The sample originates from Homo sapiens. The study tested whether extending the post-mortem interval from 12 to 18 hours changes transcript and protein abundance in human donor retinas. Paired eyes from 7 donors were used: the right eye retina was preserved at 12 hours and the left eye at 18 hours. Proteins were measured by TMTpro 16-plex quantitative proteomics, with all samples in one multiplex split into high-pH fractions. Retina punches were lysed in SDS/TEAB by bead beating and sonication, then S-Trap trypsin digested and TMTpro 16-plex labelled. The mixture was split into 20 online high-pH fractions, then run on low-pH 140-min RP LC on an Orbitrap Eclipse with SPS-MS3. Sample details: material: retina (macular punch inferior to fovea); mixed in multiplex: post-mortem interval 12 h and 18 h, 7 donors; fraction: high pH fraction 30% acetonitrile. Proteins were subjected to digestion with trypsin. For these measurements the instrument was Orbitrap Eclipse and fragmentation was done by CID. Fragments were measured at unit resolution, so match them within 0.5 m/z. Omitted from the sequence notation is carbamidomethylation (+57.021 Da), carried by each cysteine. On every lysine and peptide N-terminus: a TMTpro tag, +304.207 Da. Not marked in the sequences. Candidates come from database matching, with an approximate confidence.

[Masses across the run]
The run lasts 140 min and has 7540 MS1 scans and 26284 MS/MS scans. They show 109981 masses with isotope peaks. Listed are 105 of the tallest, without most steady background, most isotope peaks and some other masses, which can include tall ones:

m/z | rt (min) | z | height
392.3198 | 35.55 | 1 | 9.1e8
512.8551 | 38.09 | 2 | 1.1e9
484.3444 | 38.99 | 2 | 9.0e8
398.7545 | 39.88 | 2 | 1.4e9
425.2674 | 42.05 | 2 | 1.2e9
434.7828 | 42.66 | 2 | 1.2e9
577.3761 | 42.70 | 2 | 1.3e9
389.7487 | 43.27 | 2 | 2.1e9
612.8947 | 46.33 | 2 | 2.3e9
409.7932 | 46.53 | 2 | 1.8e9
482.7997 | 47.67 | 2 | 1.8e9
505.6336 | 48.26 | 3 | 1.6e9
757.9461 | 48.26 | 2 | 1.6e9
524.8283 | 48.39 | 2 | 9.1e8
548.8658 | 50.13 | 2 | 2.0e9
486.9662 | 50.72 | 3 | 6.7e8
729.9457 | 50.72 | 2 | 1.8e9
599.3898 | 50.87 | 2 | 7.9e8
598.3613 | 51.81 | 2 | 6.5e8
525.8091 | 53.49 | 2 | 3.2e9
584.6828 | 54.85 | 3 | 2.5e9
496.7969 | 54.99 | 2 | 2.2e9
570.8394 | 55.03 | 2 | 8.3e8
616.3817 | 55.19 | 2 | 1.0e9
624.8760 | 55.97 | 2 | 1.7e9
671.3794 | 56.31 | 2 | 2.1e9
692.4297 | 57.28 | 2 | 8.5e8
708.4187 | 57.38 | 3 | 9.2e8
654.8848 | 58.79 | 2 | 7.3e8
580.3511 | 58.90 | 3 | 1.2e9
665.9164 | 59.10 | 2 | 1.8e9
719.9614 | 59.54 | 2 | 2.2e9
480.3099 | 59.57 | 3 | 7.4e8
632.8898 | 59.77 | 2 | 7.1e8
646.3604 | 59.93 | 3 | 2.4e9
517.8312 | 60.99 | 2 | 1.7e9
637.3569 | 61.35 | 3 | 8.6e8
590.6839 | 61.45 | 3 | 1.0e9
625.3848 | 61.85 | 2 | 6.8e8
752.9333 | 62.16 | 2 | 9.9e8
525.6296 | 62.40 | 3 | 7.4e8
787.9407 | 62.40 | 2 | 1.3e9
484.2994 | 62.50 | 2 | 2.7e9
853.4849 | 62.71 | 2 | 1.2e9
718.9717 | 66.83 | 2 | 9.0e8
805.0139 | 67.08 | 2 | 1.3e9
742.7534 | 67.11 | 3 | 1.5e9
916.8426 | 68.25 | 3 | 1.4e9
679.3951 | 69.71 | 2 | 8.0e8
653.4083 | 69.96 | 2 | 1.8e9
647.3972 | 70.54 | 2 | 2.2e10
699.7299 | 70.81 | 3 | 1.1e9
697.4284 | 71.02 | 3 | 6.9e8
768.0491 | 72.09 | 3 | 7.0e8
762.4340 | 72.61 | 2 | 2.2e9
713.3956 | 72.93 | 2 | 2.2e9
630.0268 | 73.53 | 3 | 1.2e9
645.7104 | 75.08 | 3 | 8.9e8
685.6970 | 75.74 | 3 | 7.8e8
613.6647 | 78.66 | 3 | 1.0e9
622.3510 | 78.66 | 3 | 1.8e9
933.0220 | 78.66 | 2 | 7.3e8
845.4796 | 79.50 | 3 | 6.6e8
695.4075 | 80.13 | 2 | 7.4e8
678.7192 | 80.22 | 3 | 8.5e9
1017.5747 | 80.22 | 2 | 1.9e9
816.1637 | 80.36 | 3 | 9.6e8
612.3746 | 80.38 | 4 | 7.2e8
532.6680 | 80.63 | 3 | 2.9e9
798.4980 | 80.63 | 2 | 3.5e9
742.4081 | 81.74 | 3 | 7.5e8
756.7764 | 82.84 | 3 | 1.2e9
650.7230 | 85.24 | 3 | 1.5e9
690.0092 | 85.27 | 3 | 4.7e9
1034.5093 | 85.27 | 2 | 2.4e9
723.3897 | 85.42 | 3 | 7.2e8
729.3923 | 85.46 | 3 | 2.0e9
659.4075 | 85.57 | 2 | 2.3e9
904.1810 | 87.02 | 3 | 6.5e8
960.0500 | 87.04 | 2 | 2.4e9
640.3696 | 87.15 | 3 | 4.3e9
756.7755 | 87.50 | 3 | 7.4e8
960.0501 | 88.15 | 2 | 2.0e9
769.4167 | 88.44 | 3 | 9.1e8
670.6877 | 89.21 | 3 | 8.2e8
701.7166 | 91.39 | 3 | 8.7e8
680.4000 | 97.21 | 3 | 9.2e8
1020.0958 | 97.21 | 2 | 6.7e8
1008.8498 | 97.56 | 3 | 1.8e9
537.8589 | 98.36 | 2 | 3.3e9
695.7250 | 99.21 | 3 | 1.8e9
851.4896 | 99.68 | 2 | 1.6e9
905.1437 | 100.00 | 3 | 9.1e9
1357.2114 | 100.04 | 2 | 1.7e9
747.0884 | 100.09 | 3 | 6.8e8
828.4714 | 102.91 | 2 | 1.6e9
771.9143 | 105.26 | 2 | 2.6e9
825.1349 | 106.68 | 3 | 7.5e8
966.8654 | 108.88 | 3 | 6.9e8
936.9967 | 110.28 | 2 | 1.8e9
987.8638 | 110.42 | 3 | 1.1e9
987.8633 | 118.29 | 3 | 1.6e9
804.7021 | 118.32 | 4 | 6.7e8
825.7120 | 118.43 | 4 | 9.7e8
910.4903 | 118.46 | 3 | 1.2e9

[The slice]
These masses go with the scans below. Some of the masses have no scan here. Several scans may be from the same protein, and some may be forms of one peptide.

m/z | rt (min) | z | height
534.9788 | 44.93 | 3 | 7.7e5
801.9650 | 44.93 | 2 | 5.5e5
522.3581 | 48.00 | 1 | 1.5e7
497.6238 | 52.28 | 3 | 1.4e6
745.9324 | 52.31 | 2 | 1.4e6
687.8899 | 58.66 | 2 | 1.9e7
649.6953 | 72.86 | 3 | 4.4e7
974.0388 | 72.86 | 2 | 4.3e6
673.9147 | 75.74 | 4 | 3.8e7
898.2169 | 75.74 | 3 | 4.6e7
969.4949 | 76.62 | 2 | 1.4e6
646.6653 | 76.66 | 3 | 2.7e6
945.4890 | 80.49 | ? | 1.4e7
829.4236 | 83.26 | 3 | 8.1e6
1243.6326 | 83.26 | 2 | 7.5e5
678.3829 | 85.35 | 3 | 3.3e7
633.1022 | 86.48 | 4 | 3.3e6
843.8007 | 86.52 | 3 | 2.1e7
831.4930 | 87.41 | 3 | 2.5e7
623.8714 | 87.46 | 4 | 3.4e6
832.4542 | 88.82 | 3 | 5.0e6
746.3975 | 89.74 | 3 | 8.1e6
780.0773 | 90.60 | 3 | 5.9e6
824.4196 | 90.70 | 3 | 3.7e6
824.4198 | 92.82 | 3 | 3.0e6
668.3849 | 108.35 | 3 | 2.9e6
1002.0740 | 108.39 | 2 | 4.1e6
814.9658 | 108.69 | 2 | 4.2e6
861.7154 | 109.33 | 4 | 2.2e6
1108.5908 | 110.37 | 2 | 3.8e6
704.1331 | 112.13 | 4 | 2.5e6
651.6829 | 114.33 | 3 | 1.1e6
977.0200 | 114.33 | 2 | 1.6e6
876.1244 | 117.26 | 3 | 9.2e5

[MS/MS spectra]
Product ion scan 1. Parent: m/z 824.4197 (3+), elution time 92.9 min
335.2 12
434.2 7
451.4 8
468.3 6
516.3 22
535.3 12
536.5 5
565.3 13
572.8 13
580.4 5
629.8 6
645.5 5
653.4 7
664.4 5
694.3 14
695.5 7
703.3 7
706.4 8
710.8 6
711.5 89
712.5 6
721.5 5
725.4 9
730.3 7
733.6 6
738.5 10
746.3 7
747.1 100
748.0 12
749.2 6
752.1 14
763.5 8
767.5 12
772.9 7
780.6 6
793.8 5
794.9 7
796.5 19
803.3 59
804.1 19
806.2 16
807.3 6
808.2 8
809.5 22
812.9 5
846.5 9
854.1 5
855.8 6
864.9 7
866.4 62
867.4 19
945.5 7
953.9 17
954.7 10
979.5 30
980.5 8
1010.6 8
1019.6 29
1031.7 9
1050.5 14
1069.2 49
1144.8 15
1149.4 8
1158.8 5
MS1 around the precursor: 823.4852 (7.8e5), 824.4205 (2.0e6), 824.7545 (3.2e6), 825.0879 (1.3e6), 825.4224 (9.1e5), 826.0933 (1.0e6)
Best candidate: MVPTINAINYALGN[Deamidated]EMVCR
Match confidence: fairly high, 95%
Source protein: RPE-retinal G protein-coupled receptor (RGR, P47804)
Assignments: 335.2 = y2, 434.2 = y3, 535.3 = b2, 536.5 = b2 iso1, 565.3 = y4, 629.8 = b9^2+, 664.4 = y11^2+, 694.3 = y5, 695.5 = y5 iso1, 711.5 = b10^2+, 747.1 = b11^2+, 803.3 = b12^2+, 809.5 = y6, 846.5 = b5, 866.4 = y7, 867.4 = y7 iso1, 953.9 = b15^2+, 979.5 = y8, 980.5 = y8 iso1, 1019.6 = b16^2+, 1031.7 = b7, 1050.5 = y9, 1069.2 = b17^2+, 1144.8 = b8, 1149.4 = b18^2+

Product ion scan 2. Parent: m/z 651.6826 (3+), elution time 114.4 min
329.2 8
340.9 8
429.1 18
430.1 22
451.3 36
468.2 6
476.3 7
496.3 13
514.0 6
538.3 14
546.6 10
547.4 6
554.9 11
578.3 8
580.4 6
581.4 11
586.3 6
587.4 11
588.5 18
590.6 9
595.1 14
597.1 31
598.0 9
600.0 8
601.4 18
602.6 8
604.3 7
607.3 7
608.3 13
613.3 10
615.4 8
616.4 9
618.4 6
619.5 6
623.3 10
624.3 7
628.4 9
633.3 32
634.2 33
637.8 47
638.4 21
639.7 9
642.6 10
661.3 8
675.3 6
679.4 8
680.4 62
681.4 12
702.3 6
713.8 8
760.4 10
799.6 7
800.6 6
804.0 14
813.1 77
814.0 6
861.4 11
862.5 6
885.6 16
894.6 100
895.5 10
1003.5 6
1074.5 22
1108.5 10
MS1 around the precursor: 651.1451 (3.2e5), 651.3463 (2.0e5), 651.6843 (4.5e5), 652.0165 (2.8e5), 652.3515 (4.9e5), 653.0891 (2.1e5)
Best candidate: YLVPSDLTVGQFYF
Match confidence: fairly high, 90%
Source protein: Gamma-aminobutyric acid receptor-associated protein-like 1 (GABARAPL1, Q9H0R8) (or a close relative)
Assignments: 329.2 = y2, 468.2 = b1, 476.3 = y3, 581.4 = b2, 588.5 = b8-18^2+, 597.1 = b8^2+, 604.3 = y4, 637.8 = b9-18^2+, 661.3 = y5, 675.3 = b10^2+, 680.4 = b3, 681.4 = b3 iso1, 760.4 = y6, 804.0 = b12-18^2+, 813.1 = b12^2+, 861.4 = y7, 862.5 = y7 iso1, 885.6 = b13-18^2+, 894.6 = b13^2+

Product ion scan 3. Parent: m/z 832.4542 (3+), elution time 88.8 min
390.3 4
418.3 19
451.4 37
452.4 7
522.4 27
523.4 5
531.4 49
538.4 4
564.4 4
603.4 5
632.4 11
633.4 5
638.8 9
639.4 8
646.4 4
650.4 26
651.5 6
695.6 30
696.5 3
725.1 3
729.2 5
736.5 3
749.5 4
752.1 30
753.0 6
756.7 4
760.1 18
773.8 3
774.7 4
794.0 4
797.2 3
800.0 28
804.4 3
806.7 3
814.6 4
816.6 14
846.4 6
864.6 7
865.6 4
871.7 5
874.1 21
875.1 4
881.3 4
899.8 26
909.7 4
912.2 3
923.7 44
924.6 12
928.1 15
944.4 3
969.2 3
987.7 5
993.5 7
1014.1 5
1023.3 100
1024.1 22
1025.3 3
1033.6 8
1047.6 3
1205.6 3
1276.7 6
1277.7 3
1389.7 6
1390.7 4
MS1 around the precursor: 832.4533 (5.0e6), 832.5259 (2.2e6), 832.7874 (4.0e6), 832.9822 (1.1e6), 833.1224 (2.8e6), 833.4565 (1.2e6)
Best candidate: QYNSFNFALLEDVQAK
Match confidence: high, 99%
Source protein: Serpin B4 (SERPINB4, P48594)
Assignments: 451.4 = y1, 452.4 = y1 iso1, 522.4 = y2, 523.4 = y2 iso1, 632.4 = y3-18, 638.8 = b8^2+, 650.4 = y3, 651.5 = y3 iso1, 695.6 = b9^2+, 749.5 = y4, 752.1 = b10^2+, 816.6 = b11^2+, 864.6 = y5, 865.6 = y5 iso1, 874.1 = b12^2+, 923.7 = b13^2+, 987.7 = b14^2+, 993.5 = y6, 1023.3 = b15^2+, 1205.6 = b7, 1276.7 = b8, 1277.7 = b8 iso1, 1389.7 = b9, 1390.7 = b9 iso1

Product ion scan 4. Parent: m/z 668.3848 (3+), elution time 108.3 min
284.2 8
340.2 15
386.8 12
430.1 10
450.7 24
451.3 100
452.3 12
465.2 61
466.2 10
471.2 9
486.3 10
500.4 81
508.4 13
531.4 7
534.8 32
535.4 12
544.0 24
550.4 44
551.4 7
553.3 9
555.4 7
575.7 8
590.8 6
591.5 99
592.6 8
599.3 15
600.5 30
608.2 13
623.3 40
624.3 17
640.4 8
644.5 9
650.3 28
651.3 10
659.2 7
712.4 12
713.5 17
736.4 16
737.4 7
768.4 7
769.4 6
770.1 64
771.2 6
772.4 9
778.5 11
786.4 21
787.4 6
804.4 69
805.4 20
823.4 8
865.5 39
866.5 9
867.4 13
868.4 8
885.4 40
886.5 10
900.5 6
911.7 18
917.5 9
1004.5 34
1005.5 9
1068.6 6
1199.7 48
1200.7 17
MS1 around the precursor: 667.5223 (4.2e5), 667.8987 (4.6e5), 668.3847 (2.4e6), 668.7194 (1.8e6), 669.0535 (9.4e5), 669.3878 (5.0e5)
Best candidate: LLLQQVSLPELPGEY
Match confidence: high, 99%
Source protein: Alpha-2-macroglobulin (A2M, P01023)
Assignments: 465.2 = y4, 466.2 = y4 iso1, 531.4 = b2, 534.8 = b7-18^2+, 544.0 = b7^2+, 591.5 = b8-18^2+, 600.5 = b8^2+, 644.5 = b3, 713.5 = b10^2+, 770.1 = b11^2+, 772.4 = b4, 804.4 = y7, 805.4 = y7 iso1, 900.5 = b5, 911.7 = b14^2+, 917.5 = y8, 1004.5 = y9, 1005.5 = y9 iso1, 1068.6 = b7-18, 1199.7 = b8, 1200.7 = b8 iso1

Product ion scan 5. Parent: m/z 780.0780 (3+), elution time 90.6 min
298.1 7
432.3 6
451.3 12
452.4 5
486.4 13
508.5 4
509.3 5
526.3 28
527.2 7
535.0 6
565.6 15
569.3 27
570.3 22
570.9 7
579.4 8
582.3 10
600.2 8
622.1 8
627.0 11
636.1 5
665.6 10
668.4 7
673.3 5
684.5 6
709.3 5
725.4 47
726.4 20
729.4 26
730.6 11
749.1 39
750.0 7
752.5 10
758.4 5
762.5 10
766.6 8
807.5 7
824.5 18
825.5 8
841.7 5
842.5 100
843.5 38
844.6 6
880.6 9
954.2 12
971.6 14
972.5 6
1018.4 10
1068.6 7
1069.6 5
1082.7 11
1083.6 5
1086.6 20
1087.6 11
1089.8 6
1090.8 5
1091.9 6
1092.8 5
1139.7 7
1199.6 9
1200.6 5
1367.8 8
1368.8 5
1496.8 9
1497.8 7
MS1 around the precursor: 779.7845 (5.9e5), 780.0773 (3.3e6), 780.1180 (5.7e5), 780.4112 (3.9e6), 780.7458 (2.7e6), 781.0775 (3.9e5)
Best candidate: YNFLPEALDFVGVHQER
Match confidence: high, 99%
Source protein: Nucleoporin NUP188 (NUP188, Q5SRE5)
Assignments: 432.3 = y3, 486.4 = y8^2+, 569.3 = y4, 582.3 = b2, 600.2 = y10^2+, 627.0 = b8^2+ or y11-18^2+, 636.1 = y11^2+, 668.4 = y5, 684.5 = b9^2+, 725.4 = y6, 726.4 = y6 iso1, 729.4 = b3, 730.6 = b3 iso1, 749.1 = y13^2+, 824.5 = y7, 842.5 = b4, 843.5 = b4 iso1, 954.2 = b14^2+, 971.6 = y8, 972.5 = y8 iso1, 1018.4 = b15^2+, 1068.6 = b6, 1082.7 = b16^2+, 1086.6 = y9, 1087.6 = y9 iso1, 1139.7 = b7, 1199.6 = y10, 1200.6 = y10 iso1, 1367.8 = b9, 1368.8 = b9 iso1, 1496.8 = y13

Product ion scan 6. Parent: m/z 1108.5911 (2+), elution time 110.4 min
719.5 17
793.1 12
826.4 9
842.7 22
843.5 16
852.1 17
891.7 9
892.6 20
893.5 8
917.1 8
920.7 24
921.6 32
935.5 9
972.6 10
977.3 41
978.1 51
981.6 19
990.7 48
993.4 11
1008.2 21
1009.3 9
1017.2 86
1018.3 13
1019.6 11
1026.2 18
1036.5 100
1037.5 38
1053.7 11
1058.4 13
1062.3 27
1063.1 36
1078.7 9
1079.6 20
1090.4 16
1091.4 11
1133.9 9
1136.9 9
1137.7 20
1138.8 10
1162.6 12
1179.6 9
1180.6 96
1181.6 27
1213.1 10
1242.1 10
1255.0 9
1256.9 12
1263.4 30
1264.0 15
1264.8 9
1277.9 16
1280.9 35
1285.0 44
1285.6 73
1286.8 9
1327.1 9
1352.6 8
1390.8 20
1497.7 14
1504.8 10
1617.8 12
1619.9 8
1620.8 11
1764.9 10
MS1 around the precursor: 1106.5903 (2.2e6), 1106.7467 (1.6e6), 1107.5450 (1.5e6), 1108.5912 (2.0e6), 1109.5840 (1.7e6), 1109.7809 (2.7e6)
Best candidate: STLITDGSTPINLFNTAF
Match confidence: high, 99%
Source protein: Major vault protein (MVP, Q14764)
Assignments: 719.5 = b4, 826.4 = y7, 935.5 = b6, 1019.6 = y9-17, 1036.5 = y9, 1037.5 = y9 iso1, 1079.6 = b8, 1137.7 = y10, 1138.8 = y10 iso1, 1162.6 = b9-18, 1180.6 = b9, 1181.6 = b9 iso1, 1390.8 = b11, 1497.7 = y14, 1504.8 = b12, 1617.8 = b13, 1764.9 = b14

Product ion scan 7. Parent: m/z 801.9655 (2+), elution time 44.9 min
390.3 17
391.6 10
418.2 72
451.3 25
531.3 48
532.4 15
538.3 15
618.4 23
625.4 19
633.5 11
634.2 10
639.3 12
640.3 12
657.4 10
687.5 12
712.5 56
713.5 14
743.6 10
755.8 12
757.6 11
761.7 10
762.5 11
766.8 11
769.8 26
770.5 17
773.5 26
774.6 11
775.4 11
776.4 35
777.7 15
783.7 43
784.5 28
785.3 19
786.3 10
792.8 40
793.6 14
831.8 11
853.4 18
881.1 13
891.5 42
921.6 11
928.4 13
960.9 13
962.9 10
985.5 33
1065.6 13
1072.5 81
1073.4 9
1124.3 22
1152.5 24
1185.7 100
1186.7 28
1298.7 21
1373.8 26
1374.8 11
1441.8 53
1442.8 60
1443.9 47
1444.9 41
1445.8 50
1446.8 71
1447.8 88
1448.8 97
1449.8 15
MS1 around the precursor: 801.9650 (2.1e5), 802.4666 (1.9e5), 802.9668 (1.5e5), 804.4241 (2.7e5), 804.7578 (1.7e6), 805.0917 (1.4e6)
Best candidate: LLSGSESSSK
Match confidence: high, 99%
Source protein: Protein FAM133B (FAM133B, Q5BKY9)
Assignments: 390.3 = a1, 418.2 = b1, 451.3 = y1, 531.3 = b2, 532.4 = b2 iso1, 538.3 = y2, 618.4 = b3, 625.4 = y3, 657.4 = b4-18, 712.5 = y4, 713.5 = y4 iso1, 762.5 = b5, 792.8 = p-18^2+, 891.5 = b6, 928.4 = y6, 985.5 = y7, 1065.6 = b8, 1072.5 = y8, 1073.4 = y8 iso1, 1152.5 = b9, 1185.7 = y9, 1186.7 = y9 iso1

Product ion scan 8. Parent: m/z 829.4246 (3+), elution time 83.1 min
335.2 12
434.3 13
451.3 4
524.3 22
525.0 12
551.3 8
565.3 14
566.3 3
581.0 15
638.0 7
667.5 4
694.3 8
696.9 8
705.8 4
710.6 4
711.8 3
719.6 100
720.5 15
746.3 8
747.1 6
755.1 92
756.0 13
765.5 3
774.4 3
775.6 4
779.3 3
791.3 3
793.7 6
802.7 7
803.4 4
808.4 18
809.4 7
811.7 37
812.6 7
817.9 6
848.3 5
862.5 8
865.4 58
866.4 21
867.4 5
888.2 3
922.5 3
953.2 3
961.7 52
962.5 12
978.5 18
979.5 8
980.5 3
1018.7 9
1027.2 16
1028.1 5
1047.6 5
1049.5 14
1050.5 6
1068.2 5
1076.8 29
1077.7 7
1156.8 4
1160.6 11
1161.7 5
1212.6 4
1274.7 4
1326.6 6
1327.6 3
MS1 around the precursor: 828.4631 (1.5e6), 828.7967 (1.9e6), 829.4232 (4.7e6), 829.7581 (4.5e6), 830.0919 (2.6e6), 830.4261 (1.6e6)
Compared with scan 1, the neutral mass is about 15.01 Da heavier. Shared peaks include scan 1's y2, y3, y4 and y5. Moved by the same mass, divided by the ion's charge: scan 1's b15^2+ to 961.7, b16^2+ to 1027.2, b17^2+ to 1076.8, b18^2+ to 1156.8.
Best candidate: M[Oxidation]VPTINAINYALGNEMVCR
Match confidence: high, 99%
Source protein: RPE-retinal G protein-coupled receptor (RGR, P47804)
Assignments: 335.2 = y2, 434.3 = y3, 524.3 = b7^2+, 551.3 = b2, 565.3 = y4, 566.3 = y4 iso1, 581.0 = b8^2+, 638.0 = b9^2+, 694.3 = y5, 719.6 = b10^2+, 755.1 = b11^2+, 808.4 = y6, 809.4 = y6 iso1, 811.7 = b12^2+, 848.3 = y7-17, 862.5 = b5, 865.4 = y7, 866.4 = y7 iso1, 961.7 = b15^2+, 978.5 = y8, 979.5 = y8 iso1, 1027.2 = b16^2+, 1047.6 = b7, 1049.5 = y9, 1050.5 = y9 iso1, 1076.8 = b17^2+, 1156.8 = b18^2+, 1160.6 = b8, 1161.7 = b8 iso1, 1212.6 = y10, 1274.7 = b9, 1326.6 = y11, 1327.6 = y11 iso1

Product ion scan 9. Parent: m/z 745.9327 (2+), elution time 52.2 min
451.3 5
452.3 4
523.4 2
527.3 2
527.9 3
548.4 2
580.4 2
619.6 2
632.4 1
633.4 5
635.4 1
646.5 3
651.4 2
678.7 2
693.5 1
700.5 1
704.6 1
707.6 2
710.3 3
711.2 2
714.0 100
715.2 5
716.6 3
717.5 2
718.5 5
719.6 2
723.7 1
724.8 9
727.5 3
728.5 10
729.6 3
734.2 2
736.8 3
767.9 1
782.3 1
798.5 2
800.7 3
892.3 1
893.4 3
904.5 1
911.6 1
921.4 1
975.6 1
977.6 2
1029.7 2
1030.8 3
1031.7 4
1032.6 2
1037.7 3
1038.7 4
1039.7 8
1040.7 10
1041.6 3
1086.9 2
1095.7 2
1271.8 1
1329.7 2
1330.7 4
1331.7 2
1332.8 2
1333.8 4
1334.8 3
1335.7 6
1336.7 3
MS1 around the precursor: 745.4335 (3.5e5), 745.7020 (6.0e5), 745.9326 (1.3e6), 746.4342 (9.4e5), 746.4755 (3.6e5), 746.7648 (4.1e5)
Best candidate: FAQM[Oxidation]LEK
Match confidence: fairly high, 90%
Source protein: Isocitrate dehydrogenase [NADP], mitochondrial (IDH2, P48735)
Assignments: 451.3 = y1, 633.4 = b3-18, 893.4 = b5-18, 1039.7 = y6, 1040.7 = b6, 1041.6 = b6 iso1

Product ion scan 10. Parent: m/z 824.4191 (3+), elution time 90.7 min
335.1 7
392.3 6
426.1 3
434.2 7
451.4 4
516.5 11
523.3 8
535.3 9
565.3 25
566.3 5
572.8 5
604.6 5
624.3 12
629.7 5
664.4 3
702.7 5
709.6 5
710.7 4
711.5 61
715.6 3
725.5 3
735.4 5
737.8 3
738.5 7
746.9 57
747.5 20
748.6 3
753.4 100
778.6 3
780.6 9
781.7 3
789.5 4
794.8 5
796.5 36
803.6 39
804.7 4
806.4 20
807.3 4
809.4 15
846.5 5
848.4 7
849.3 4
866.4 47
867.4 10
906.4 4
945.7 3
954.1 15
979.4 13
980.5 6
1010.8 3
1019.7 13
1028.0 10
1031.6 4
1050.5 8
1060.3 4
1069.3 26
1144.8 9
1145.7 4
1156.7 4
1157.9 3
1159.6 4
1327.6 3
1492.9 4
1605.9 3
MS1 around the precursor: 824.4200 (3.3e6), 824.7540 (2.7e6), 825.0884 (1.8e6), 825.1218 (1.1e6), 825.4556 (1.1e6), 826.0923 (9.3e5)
Same precursor as scan 1, but 2 min earlier. The peaks in common include that scan's y2, y3, y4, y6, y7, y8, y9 and y11^2+.
Best candidate: MVPTINAINYALGN[Deamidated]EMVCR
Match confidence: fairly high, 90%
Source protein: RPE-retinal G protein-coupled receptor (RGR, P47804)
Assignments: 335.1 = y2, 434.2 = y3, 516.5 = b7^2+, 535.3 = b2, 565.3 = y4, 566.3 = y4 iso1, 664.4 = y11^2+, 711.5 = b10^2+, 746.9 = b11^2+, 803.6 = b12^2+, 809.4 = y6, 846.5 = b5, 848.4 = y7-18, 866.4 = y7, 867.4 = y7 iso1, 954.1 = b15^2+, 979.4 = y8, 980.5 = y8 iso1, 1019.7 = b16^2+, 1031.6 = b7, 1050.5 = y9, 1069.3 = b17^2+, 1144.8 = b8, 1145.7 = b8 iso1, 1327.6 = y11, 1492.9 = b11, 1605.9 = b12

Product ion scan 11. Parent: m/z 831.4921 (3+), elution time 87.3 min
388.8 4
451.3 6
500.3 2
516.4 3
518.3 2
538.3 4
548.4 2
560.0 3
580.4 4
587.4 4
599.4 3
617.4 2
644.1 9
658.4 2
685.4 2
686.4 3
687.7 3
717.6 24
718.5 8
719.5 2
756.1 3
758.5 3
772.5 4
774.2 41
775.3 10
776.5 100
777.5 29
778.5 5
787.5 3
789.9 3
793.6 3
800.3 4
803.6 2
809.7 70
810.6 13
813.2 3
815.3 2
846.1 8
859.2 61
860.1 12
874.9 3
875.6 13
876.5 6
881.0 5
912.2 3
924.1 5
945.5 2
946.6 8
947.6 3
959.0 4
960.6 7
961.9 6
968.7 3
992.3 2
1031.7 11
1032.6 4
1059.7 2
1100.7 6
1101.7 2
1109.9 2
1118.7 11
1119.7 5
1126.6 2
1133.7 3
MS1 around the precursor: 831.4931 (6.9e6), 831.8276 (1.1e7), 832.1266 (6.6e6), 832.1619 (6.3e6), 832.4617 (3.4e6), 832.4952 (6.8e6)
Best candidate: VSVQLEASPAFLAVPVEK
Match confidence: high, 99%
Source protein: Alpha-2-macroglobulin (A2M, P01023)
Assignments: 451.3 = y1, 580.4 = y2, 644.1 = b10^2+, 717.6 = b11^2+, 774.2 = b12^2+, 776.5 = y4, 777.5 = y4 iso1, 809.7 = b13^2+, 859.2 = b14^2+, 875.6 = y5, 876.5 = y5 iso1, 946.6 = y6, 947.6 = y6 iso1, 960.6 = b6, 1031.7 = b7, 1032.6 = b7 iso1, 1059.7 = y7, 1100.7 = b8-18, 1118.7 = b8, 1119.7 = b8 iso1

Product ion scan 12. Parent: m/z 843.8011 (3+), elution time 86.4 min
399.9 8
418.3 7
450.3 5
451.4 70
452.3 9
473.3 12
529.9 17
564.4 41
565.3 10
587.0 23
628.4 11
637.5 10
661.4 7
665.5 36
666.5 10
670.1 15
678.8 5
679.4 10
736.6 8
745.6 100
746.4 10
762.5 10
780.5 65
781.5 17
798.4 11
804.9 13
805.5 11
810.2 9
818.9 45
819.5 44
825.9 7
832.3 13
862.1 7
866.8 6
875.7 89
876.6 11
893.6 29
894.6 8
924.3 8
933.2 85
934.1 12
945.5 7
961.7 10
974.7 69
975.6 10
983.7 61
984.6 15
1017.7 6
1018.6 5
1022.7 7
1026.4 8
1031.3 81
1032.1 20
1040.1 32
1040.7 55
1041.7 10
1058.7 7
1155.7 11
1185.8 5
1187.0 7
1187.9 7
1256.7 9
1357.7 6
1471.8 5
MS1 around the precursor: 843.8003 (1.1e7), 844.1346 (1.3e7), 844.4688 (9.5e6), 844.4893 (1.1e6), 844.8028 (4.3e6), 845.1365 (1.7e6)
Best candidate: LNEHFLNTTDFLDTIK
Match confidence: high, 99%
Source protein: Isocitrate dehydrogenase [NADP], mitochondrial (IDH2, P48735)
Assignments: 399.9 = b4^2+, 418.3 = b1, 451.4 = y1, 452.3 = y1 iso1, 473.3 = b5^2+, 529.9 = b6^2+, 564.4 = y2, 565.3 = y2 iso1, 587.0 = b7^2+, 628.4 = b8-18^2+, 637.5 = b8^2+, 661.4 = b3, 665.5 = y3, 666.5 = y3 iso1, 736.6 = y10^2+ or b10-18^2+, 745.6 = b10^2+, 762.5 = y4-18, 780.5 = y4, 798.4 = b4, 810.2 = b11-18^2+, 818.9 = b11^2+, 875.7 = b12^2+, 893.6 = y5, 894.6 = y5 iso1, 933.2 = b13^2+, 945.5 = b5, 974.7 = b14-18^2+, 983.7 = b14^2+, 1022.7 = y6-18, 1031.3 = b15-18^2+, 1040.1 = b15^2+, 1040.7 = y6, 1041.7 = y6 iso1, 1058.7 = b6, 1155.7 = y7, 1256.7 = y8, 1357.7 = y9

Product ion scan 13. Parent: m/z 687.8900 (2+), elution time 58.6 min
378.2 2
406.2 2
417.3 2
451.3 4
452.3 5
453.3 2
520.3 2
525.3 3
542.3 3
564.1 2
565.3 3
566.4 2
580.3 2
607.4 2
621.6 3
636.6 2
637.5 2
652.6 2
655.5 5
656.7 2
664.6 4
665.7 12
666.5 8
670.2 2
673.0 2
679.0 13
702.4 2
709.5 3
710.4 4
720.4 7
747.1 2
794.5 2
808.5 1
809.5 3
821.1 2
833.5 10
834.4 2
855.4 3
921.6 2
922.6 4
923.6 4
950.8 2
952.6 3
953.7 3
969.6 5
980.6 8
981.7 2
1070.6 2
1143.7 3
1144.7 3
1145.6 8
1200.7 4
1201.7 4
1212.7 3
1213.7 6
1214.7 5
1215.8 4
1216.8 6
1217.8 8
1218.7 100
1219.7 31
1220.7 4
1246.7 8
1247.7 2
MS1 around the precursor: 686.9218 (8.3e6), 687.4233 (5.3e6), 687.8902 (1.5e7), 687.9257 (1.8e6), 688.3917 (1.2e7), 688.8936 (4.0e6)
Best candidate: TNSILFYGR
Match confidence: high, 99%
Source protein: Serpin B4 (SERPINB4, P48594) (or a close relative)
Assignments: 520.3 = b2, 525.3 = y4-17, 542.3 = y4, 607.4 = b3, 655.5 = y5, 679.0 = p-18^2+, 702.4 = b4-18, 720.4 = b4, 833.5 = b5, 834.4 = b5 iso1, 855.4 = y7, 969.6 = y8, 980.6 = b6, 981.7 = b6 iso1, 1143.7 = b7, 1200.7 = b8, 1201.7 = b8 iso1

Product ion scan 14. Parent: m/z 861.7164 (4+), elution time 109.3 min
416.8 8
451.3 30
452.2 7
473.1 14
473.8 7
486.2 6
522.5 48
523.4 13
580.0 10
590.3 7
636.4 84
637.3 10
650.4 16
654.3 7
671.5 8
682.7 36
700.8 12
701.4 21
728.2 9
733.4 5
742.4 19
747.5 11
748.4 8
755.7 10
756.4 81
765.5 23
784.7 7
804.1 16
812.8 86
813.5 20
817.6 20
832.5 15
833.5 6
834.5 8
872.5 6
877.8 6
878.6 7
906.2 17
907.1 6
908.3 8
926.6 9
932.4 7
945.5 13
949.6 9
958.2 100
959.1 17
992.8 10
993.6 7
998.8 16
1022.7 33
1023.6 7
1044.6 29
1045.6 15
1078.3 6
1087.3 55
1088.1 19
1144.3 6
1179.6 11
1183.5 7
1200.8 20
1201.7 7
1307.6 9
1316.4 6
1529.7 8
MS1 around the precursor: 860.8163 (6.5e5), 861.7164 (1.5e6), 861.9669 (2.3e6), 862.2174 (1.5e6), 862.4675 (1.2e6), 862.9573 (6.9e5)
Best candidate: NPNAMLVNLEEPLASTYQDILYQAK
Match confidence: high, 99%
Source protein: Ras GTPase-activating-like protein IQGAP1 (IQGAP1, P46940)
Assignments: 416.8 = b5^2+, 451.3 = y1, 452.2 = y1 iso1, 522.5 = y2, 523.4 = y2 iso1, 580.0 = b8^2+, 636.4 = b9^2+, 650.4 = y3, 701.4 = b4, 813.5 = y4, 817.6 = y11^2+, 832.5 = b5, 833.5 = b5 iso1, 906.2 = b14^2+, 926.6 = y5, 945.5 = b6, 958.2 = y14^2+, 1022.7 = y15^2+, 1044.6 = b7, 1045.6 = b7 iso1, 1078.3 = y16-18^2+, 1087.3 = y16^2+, 1200.8 = y18^2+, 1316.4 = b21^2+, 1529.7 = b11

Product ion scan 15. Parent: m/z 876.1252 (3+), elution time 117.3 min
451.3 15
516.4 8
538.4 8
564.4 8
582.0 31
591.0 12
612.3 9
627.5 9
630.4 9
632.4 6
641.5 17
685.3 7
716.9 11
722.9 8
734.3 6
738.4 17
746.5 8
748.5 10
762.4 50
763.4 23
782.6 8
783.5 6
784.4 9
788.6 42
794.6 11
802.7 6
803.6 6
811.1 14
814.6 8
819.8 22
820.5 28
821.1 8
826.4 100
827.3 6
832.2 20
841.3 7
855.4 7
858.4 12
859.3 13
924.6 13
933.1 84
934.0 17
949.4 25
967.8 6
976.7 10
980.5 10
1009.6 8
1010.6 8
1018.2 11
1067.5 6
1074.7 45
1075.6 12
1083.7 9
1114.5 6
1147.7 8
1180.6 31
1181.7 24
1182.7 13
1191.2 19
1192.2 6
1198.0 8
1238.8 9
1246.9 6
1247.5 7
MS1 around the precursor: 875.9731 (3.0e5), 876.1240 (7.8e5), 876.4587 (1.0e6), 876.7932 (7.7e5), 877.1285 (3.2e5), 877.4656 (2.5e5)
Best candidate: DLSQMTSITQNDIISTLQSLN
Match confidence: fairly high, 90%
Source protein: Histone acetyltransferase KAT8 (KAT8, Q9H7Z6)
Assignments: 748.5 = b4, 762.4 = y7, 763.4 = y7 iso1, 811.1 = b12-18^2+, 819.8 = b12^2+, 858.4 = y8-17, 933.1 = b14^2+, 976.7 = b15^2+, 980.5 = b6, 1018.2 = b16-18^2+, 1067.5 = b7, 1074.7 = b17-18^2+, 1083.7 = b17^2+, 1147.7 = b18^2+, 1180.6 = b8, 1181.7 = b8 iso1, 1191.2 = b19^2+, 1238.8 = b20-18^2+, 1247.5 = b20^2+

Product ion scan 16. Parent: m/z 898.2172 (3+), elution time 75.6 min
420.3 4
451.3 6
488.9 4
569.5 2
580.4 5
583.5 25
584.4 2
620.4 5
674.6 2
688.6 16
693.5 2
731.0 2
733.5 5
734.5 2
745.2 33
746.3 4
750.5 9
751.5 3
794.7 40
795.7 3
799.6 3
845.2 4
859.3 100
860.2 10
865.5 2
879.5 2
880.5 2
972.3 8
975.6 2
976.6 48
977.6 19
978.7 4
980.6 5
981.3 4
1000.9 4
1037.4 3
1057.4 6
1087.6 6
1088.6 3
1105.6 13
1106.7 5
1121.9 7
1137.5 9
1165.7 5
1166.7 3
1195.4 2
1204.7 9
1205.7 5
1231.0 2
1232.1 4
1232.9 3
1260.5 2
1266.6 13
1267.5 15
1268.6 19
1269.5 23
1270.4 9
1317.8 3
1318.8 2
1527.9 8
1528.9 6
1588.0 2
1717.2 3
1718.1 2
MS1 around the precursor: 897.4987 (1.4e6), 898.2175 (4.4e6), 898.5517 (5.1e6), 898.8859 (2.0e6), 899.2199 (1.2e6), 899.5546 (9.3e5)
Best candidate: DTVIKPLLVEPEGLEK
Match confidence: high, 99%
Source protein: Alpha-2-macroglobulin (A2M, P01023)
Assignments: 420.3 = b1, 451.3 = y1, 488.9 = y6^2+, 580.4 = y2, 583.5 = b5^2+, 620.4 = b3, 688.6 = b7^2+, 693.5 = y3, 745.2 = b8^2+, 750.5 = y4, 751.5 = y4 iso1, 794.7 = b9^2+, 859.3 = b10^2+, 879.5 = y5, 976.6 = y6, 977.6 = y6 iso1, 980.6 = y12^2+, 1000.9 = b13^2+, 1037.4 = y13^2+, 1057.4 = b14^2+, 1087.6 = y7-18, 1105.6 = y7, 1106.7 = y7 iso1, 1121.9 = b15^2+, 1137.5 = y15^2+, 1165.7 = b5, 1166.7 = b5 iso1, 1204.7 = y8, 1205.7 = y8 iso1, 1317.8 = y9, 1318.8 = y9 iso1, 1527.9 = y11, 1528.9 = y11 iso1, 1588.0 = b9, 1717.2 = b10, 1718.1 = b10 iso1

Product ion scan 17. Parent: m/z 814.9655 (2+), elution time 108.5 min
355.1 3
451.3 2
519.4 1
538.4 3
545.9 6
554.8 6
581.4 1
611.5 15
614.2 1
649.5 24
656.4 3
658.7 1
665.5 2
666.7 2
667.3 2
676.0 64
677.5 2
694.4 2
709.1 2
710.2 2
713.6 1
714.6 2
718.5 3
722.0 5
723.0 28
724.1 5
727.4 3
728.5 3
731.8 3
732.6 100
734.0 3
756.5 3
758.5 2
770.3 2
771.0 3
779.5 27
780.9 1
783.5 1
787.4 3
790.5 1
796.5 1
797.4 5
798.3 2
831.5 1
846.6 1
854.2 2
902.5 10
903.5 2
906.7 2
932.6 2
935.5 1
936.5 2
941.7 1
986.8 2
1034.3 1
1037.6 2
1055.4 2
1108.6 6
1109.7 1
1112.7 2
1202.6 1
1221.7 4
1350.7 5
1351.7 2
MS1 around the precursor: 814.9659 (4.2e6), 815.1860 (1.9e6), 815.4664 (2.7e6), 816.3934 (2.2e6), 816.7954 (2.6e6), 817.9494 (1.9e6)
Best candidate: YLLQNTALEIF
Match confidence: high, 99%
Source protein: Lipopolysaccharide-responsive and beige-like anchor protein (LRBA, P50851)
Assignments: 694.4 = b3, 1037.6 = b6, 1108.6 = b7, 1109.7 = b7 iso1, 1221.7 = b8, 1350.7 = b9, 1351.7 = b9 iso1

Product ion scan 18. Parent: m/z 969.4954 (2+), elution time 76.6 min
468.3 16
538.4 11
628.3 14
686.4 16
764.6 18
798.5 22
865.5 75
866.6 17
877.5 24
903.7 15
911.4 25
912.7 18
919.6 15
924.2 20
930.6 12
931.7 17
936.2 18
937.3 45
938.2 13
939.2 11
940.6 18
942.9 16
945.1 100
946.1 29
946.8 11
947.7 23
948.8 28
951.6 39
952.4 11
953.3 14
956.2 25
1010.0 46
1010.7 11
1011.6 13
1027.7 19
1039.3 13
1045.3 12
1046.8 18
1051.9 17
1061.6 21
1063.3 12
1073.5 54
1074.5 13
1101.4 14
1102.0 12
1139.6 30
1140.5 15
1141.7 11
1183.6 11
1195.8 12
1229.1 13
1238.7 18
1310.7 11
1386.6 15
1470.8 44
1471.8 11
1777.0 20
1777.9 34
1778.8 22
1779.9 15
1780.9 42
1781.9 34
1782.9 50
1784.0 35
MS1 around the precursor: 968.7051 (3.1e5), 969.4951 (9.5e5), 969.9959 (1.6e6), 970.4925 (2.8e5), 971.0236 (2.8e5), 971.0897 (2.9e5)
Best candidate: YCGLCDSIITIYR
Match confidence: fairly high, 90%
Source protein: Mitochondrial carrier homolog 2 (MTCH2, Q9Y6C9)
Assignments: 468.3 = b1, 628.3 = b2, 798.5 = b4, 865.5 = y7, 866.6 = y7 iso1, 930.6 = a5, 940.6 = b5-18, 1073.5 = b6, 1074.5 = b6 iso1, 1310.7 = y11, 1386.6 = b9, 1470.8 = y12, 1471.8 = y12 iso1

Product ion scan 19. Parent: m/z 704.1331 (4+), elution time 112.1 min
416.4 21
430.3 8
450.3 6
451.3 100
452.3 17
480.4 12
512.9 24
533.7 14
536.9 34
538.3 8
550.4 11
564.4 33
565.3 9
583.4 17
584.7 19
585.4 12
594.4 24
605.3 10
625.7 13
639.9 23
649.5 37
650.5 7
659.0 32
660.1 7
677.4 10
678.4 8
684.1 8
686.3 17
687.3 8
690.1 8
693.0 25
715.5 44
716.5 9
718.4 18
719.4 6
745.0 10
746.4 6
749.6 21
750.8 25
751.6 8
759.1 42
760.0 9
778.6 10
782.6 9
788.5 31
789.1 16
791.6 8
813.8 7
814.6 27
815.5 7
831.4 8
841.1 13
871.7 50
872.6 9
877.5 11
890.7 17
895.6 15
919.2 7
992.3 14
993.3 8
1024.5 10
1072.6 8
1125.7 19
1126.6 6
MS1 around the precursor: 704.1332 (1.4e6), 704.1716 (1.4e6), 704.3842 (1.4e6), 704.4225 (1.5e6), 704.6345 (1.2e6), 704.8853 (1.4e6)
Best candidate: STAISLFYELSEN[Deamidated]DLNFIK
Match confidence: low, 50%
Other contenders: STAISLFYELSENDLN[Deamidated]FIK, low, 40%
Source protein: Elongation factor 2 (EEF2, P13639)
Assignments (best match): 451.3 = y1, 452.3 = y1 iso1, 564.4 = y2 or b3, 649.5 = y8^2+ or a4, 659.0 = b9^2+, 677.4 = b4, 693.0 = y9^2+, 715.5 = b10^2+, 746.4 = b5-18, 749.6 = y10^2+, 759.1 = b11^2+, 877.5 = b6, 895.6 = y12^2+, 1024.5 = b7, 1125.7 = y16^2+ or b17^2+

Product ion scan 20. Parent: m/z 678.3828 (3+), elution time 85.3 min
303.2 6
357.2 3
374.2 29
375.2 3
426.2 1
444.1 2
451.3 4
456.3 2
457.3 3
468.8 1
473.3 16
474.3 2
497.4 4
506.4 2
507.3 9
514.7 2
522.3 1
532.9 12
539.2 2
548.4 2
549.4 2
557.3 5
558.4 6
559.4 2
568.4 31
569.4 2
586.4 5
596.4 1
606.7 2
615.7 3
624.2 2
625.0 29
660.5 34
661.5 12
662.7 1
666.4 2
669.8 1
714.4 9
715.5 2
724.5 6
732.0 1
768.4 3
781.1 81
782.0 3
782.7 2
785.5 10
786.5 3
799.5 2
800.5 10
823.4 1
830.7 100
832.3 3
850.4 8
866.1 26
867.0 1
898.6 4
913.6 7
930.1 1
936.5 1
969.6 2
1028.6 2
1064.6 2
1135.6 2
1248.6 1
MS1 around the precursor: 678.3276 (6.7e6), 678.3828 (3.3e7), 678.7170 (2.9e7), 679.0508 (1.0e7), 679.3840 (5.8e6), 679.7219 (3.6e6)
Best candidate: SSSQELGAALAQLVAQR
Match confidence: high, 99%
Source protein: 6-phosphogluconolactonase (PGLS, O95336)
Assignments: 303.2 = y2, 357.2 = y3-17, 374.2 = y3, 375.2 = y3 iso1, 451.3 = a2, 473.3 = y4, 474.3 = y4 iso1, 532.9 = b8^2+, 568.4 = b9^2+ or y5-18, 586.4 = y5, 625.0 = b10^2+, 660.5 = b11^2+, 666.4 = a4, 714.4 = y6, 715.5 = y6 iso1, 724.5 = b12^2+, 768.4 = y7-17, 781.1 = b13^2+, 785.5 = y7, 786.5 = y7 iso1, 830.7 = b14^2+, 866.1 = b15^2+, 898.6 = y8, 969.6 = y9, 1064.6 = b8, 1135.6 = b9

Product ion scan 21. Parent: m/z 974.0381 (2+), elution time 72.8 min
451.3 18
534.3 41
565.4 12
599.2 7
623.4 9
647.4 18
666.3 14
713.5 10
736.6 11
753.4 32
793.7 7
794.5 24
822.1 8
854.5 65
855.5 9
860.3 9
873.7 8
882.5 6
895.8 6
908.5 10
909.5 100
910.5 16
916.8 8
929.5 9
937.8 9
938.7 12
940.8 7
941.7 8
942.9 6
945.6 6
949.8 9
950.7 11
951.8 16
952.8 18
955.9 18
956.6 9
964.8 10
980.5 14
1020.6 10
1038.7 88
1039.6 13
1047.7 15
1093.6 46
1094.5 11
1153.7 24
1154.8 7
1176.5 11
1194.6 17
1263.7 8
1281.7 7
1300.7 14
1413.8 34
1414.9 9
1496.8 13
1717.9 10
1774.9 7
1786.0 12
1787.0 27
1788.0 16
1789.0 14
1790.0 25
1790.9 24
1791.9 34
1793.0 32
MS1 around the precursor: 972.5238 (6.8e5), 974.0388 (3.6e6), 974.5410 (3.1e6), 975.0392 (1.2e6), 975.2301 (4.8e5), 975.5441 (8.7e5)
Best candidate: GGDLFDAITSTNK
Match confidence: high, 99%
Source protein: Serine/threonine-protein kinase DCLK1 (DCLK1, O15075)
Assignments: 451.3 = y1, 534.3 = b3, 565.4 = y2, 647.4 = b4, 666.3 = y3, 753.4 = y4, 793.7 = y12^2+, 794.5 = b5, 854.5 = y5, 855.5 = y5 iso1, 909.5 = b6, 910.5 = b6 iso1, 980.5 = b7, 1020.6 = y7-18, 1038.7 = y7, 1039.6 = y7 iso1, 1093.6 = b8, 1094.5 = b8 iso1, 1153.7 = y8, 1154.8 = y8 iso1, 1176.5 = b9-18, 1194.6 = b9, 1263.7 = b10-18, 1281.7 = b10, 1300.7 = y9, 1413.8 = y10, 1414.9 = y10 iso1, 1496.8 = b12

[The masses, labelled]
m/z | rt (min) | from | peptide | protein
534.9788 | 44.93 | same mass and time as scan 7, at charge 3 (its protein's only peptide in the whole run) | LLSGSESSSK | FAM133B (rests on one peptide)
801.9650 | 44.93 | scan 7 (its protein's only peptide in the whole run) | LLSGSESSSK | FAM133B (rests on one peptide)
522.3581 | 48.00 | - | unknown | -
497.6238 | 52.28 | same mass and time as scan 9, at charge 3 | FAQM[Oxidation]LEK | IDH2
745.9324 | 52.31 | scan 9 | FAQM[Oxidation]LEK | IDH2
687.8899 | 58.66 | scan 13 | TNSILFYGR | SERPINB4 (or a close relative)
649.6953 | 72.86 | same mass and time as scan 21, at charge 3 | GGDLFDAITSTNK | DCLK1
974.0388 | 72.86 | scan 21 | GGDLFDAITSTNK | DCLK1
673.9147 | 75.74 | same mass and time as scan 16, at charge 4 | DTVIKPLLVEPEGLEK | A2M
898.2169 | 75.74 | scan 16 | DTVIKPLLVEPEGLEK | A2M
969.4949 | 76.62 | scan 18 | YCGLCDSIITIYR | MTCH2
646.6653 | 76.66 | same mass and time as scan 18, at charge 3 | YCGLCDSIITIYR | MTCH2
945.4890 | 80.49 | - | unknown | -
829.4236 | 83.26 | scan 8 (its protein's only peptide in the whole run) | M[Oxidation]VPTINAINYALGNEMVCR | RGR (rests on one peptide)
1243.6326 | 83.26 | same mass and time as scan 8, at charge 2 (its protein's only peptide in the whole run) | M[Oxidation]VPTINAINYALGNEMVCR | RGR (rests on one peptide)
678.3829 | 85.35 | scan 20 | SSSQELGAALAQLVAQR | PGLS
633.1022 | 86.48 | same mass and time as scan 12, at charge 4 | LNEHFLNTTDFLDTIK | IDH2
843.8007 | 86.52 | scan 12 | LNEHFLNTTDFLDTIK | IDH2
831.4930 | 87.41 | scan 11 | VSVQLEASPAFLAVPVEK | A2M
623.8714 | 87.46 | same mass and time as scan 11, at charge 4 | VSVQLEASPAFLAVPVEK | A2M
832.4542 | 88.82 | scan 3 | QYNSFNFALLEDVQAK | SERPINB4
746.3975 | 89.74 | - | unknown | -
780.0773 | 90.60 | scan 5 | YNFLPEALDFVGVHQER | NUP188
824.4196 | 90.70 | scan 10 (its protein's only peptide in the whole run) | MVPTINAINYALGN[Deamidated]EMVCR | RGR (rests on one peptide)
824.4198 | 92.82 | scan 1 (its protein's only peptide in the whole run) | MVPTINAINYALGN[Deamidated]EMVCR | RGR (rests on one peptide)
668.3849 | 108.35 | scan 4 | LLLQQVSLPELPGEY | A2M
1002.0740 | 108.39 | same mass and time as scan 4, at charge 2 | LLLQQVSLPELPGEY | A2M
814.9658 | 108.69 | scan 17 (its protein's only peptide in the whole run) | YLLQNTALEIF | LRBA (rests on one peptide)
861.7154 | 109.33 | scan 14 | NPNAMLVNLEEPLASTYQDILYQAK | IQGAP1
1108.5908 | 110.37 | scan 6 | STLITDGSTPINLFNTAF | MVP
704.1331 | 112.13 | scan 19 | STAISLFYELSEN[Deamidated]DLNFIK (site uncertain) | EEF2
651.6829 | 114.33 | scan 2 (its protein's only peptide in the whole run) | YLVPSDLTVGQFYF | GABARAPL1 (or a close relative) (rests on one peptide)
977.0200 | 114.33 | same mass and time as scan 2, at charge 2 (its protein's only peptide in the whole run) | YLVPSDLTVGQFYF | GABARAPL1 (or a close relative) (rests on one peptide)
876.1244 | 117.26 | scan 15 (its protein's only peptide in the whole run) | DLSQMTSITQNDIISTLQSLN | KAT8 (rests on one peptide)

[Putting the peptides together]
- Scans 3 and 13: 2 peptides of Serpin B4 (SERPINB4, P48594). These scans cover residues 215-230 and 378-386 of its 390 residues. 1 of the peptides could also come from a close relative.
- Scans 4, 11 and 16: 3 peptides of Alpha-2-macroglobulin (A2M, P01023). These scans cover residues 824-841, 897-912 and 1298-1312 of its 1474 residues.
- Scans 9 and 12: 2 peptides of Isocitrate dehydrogenase [NADP], mitochondrial (IDH2, P48735). These scans cover residues 394-400 and 427-442 of its 452 residues.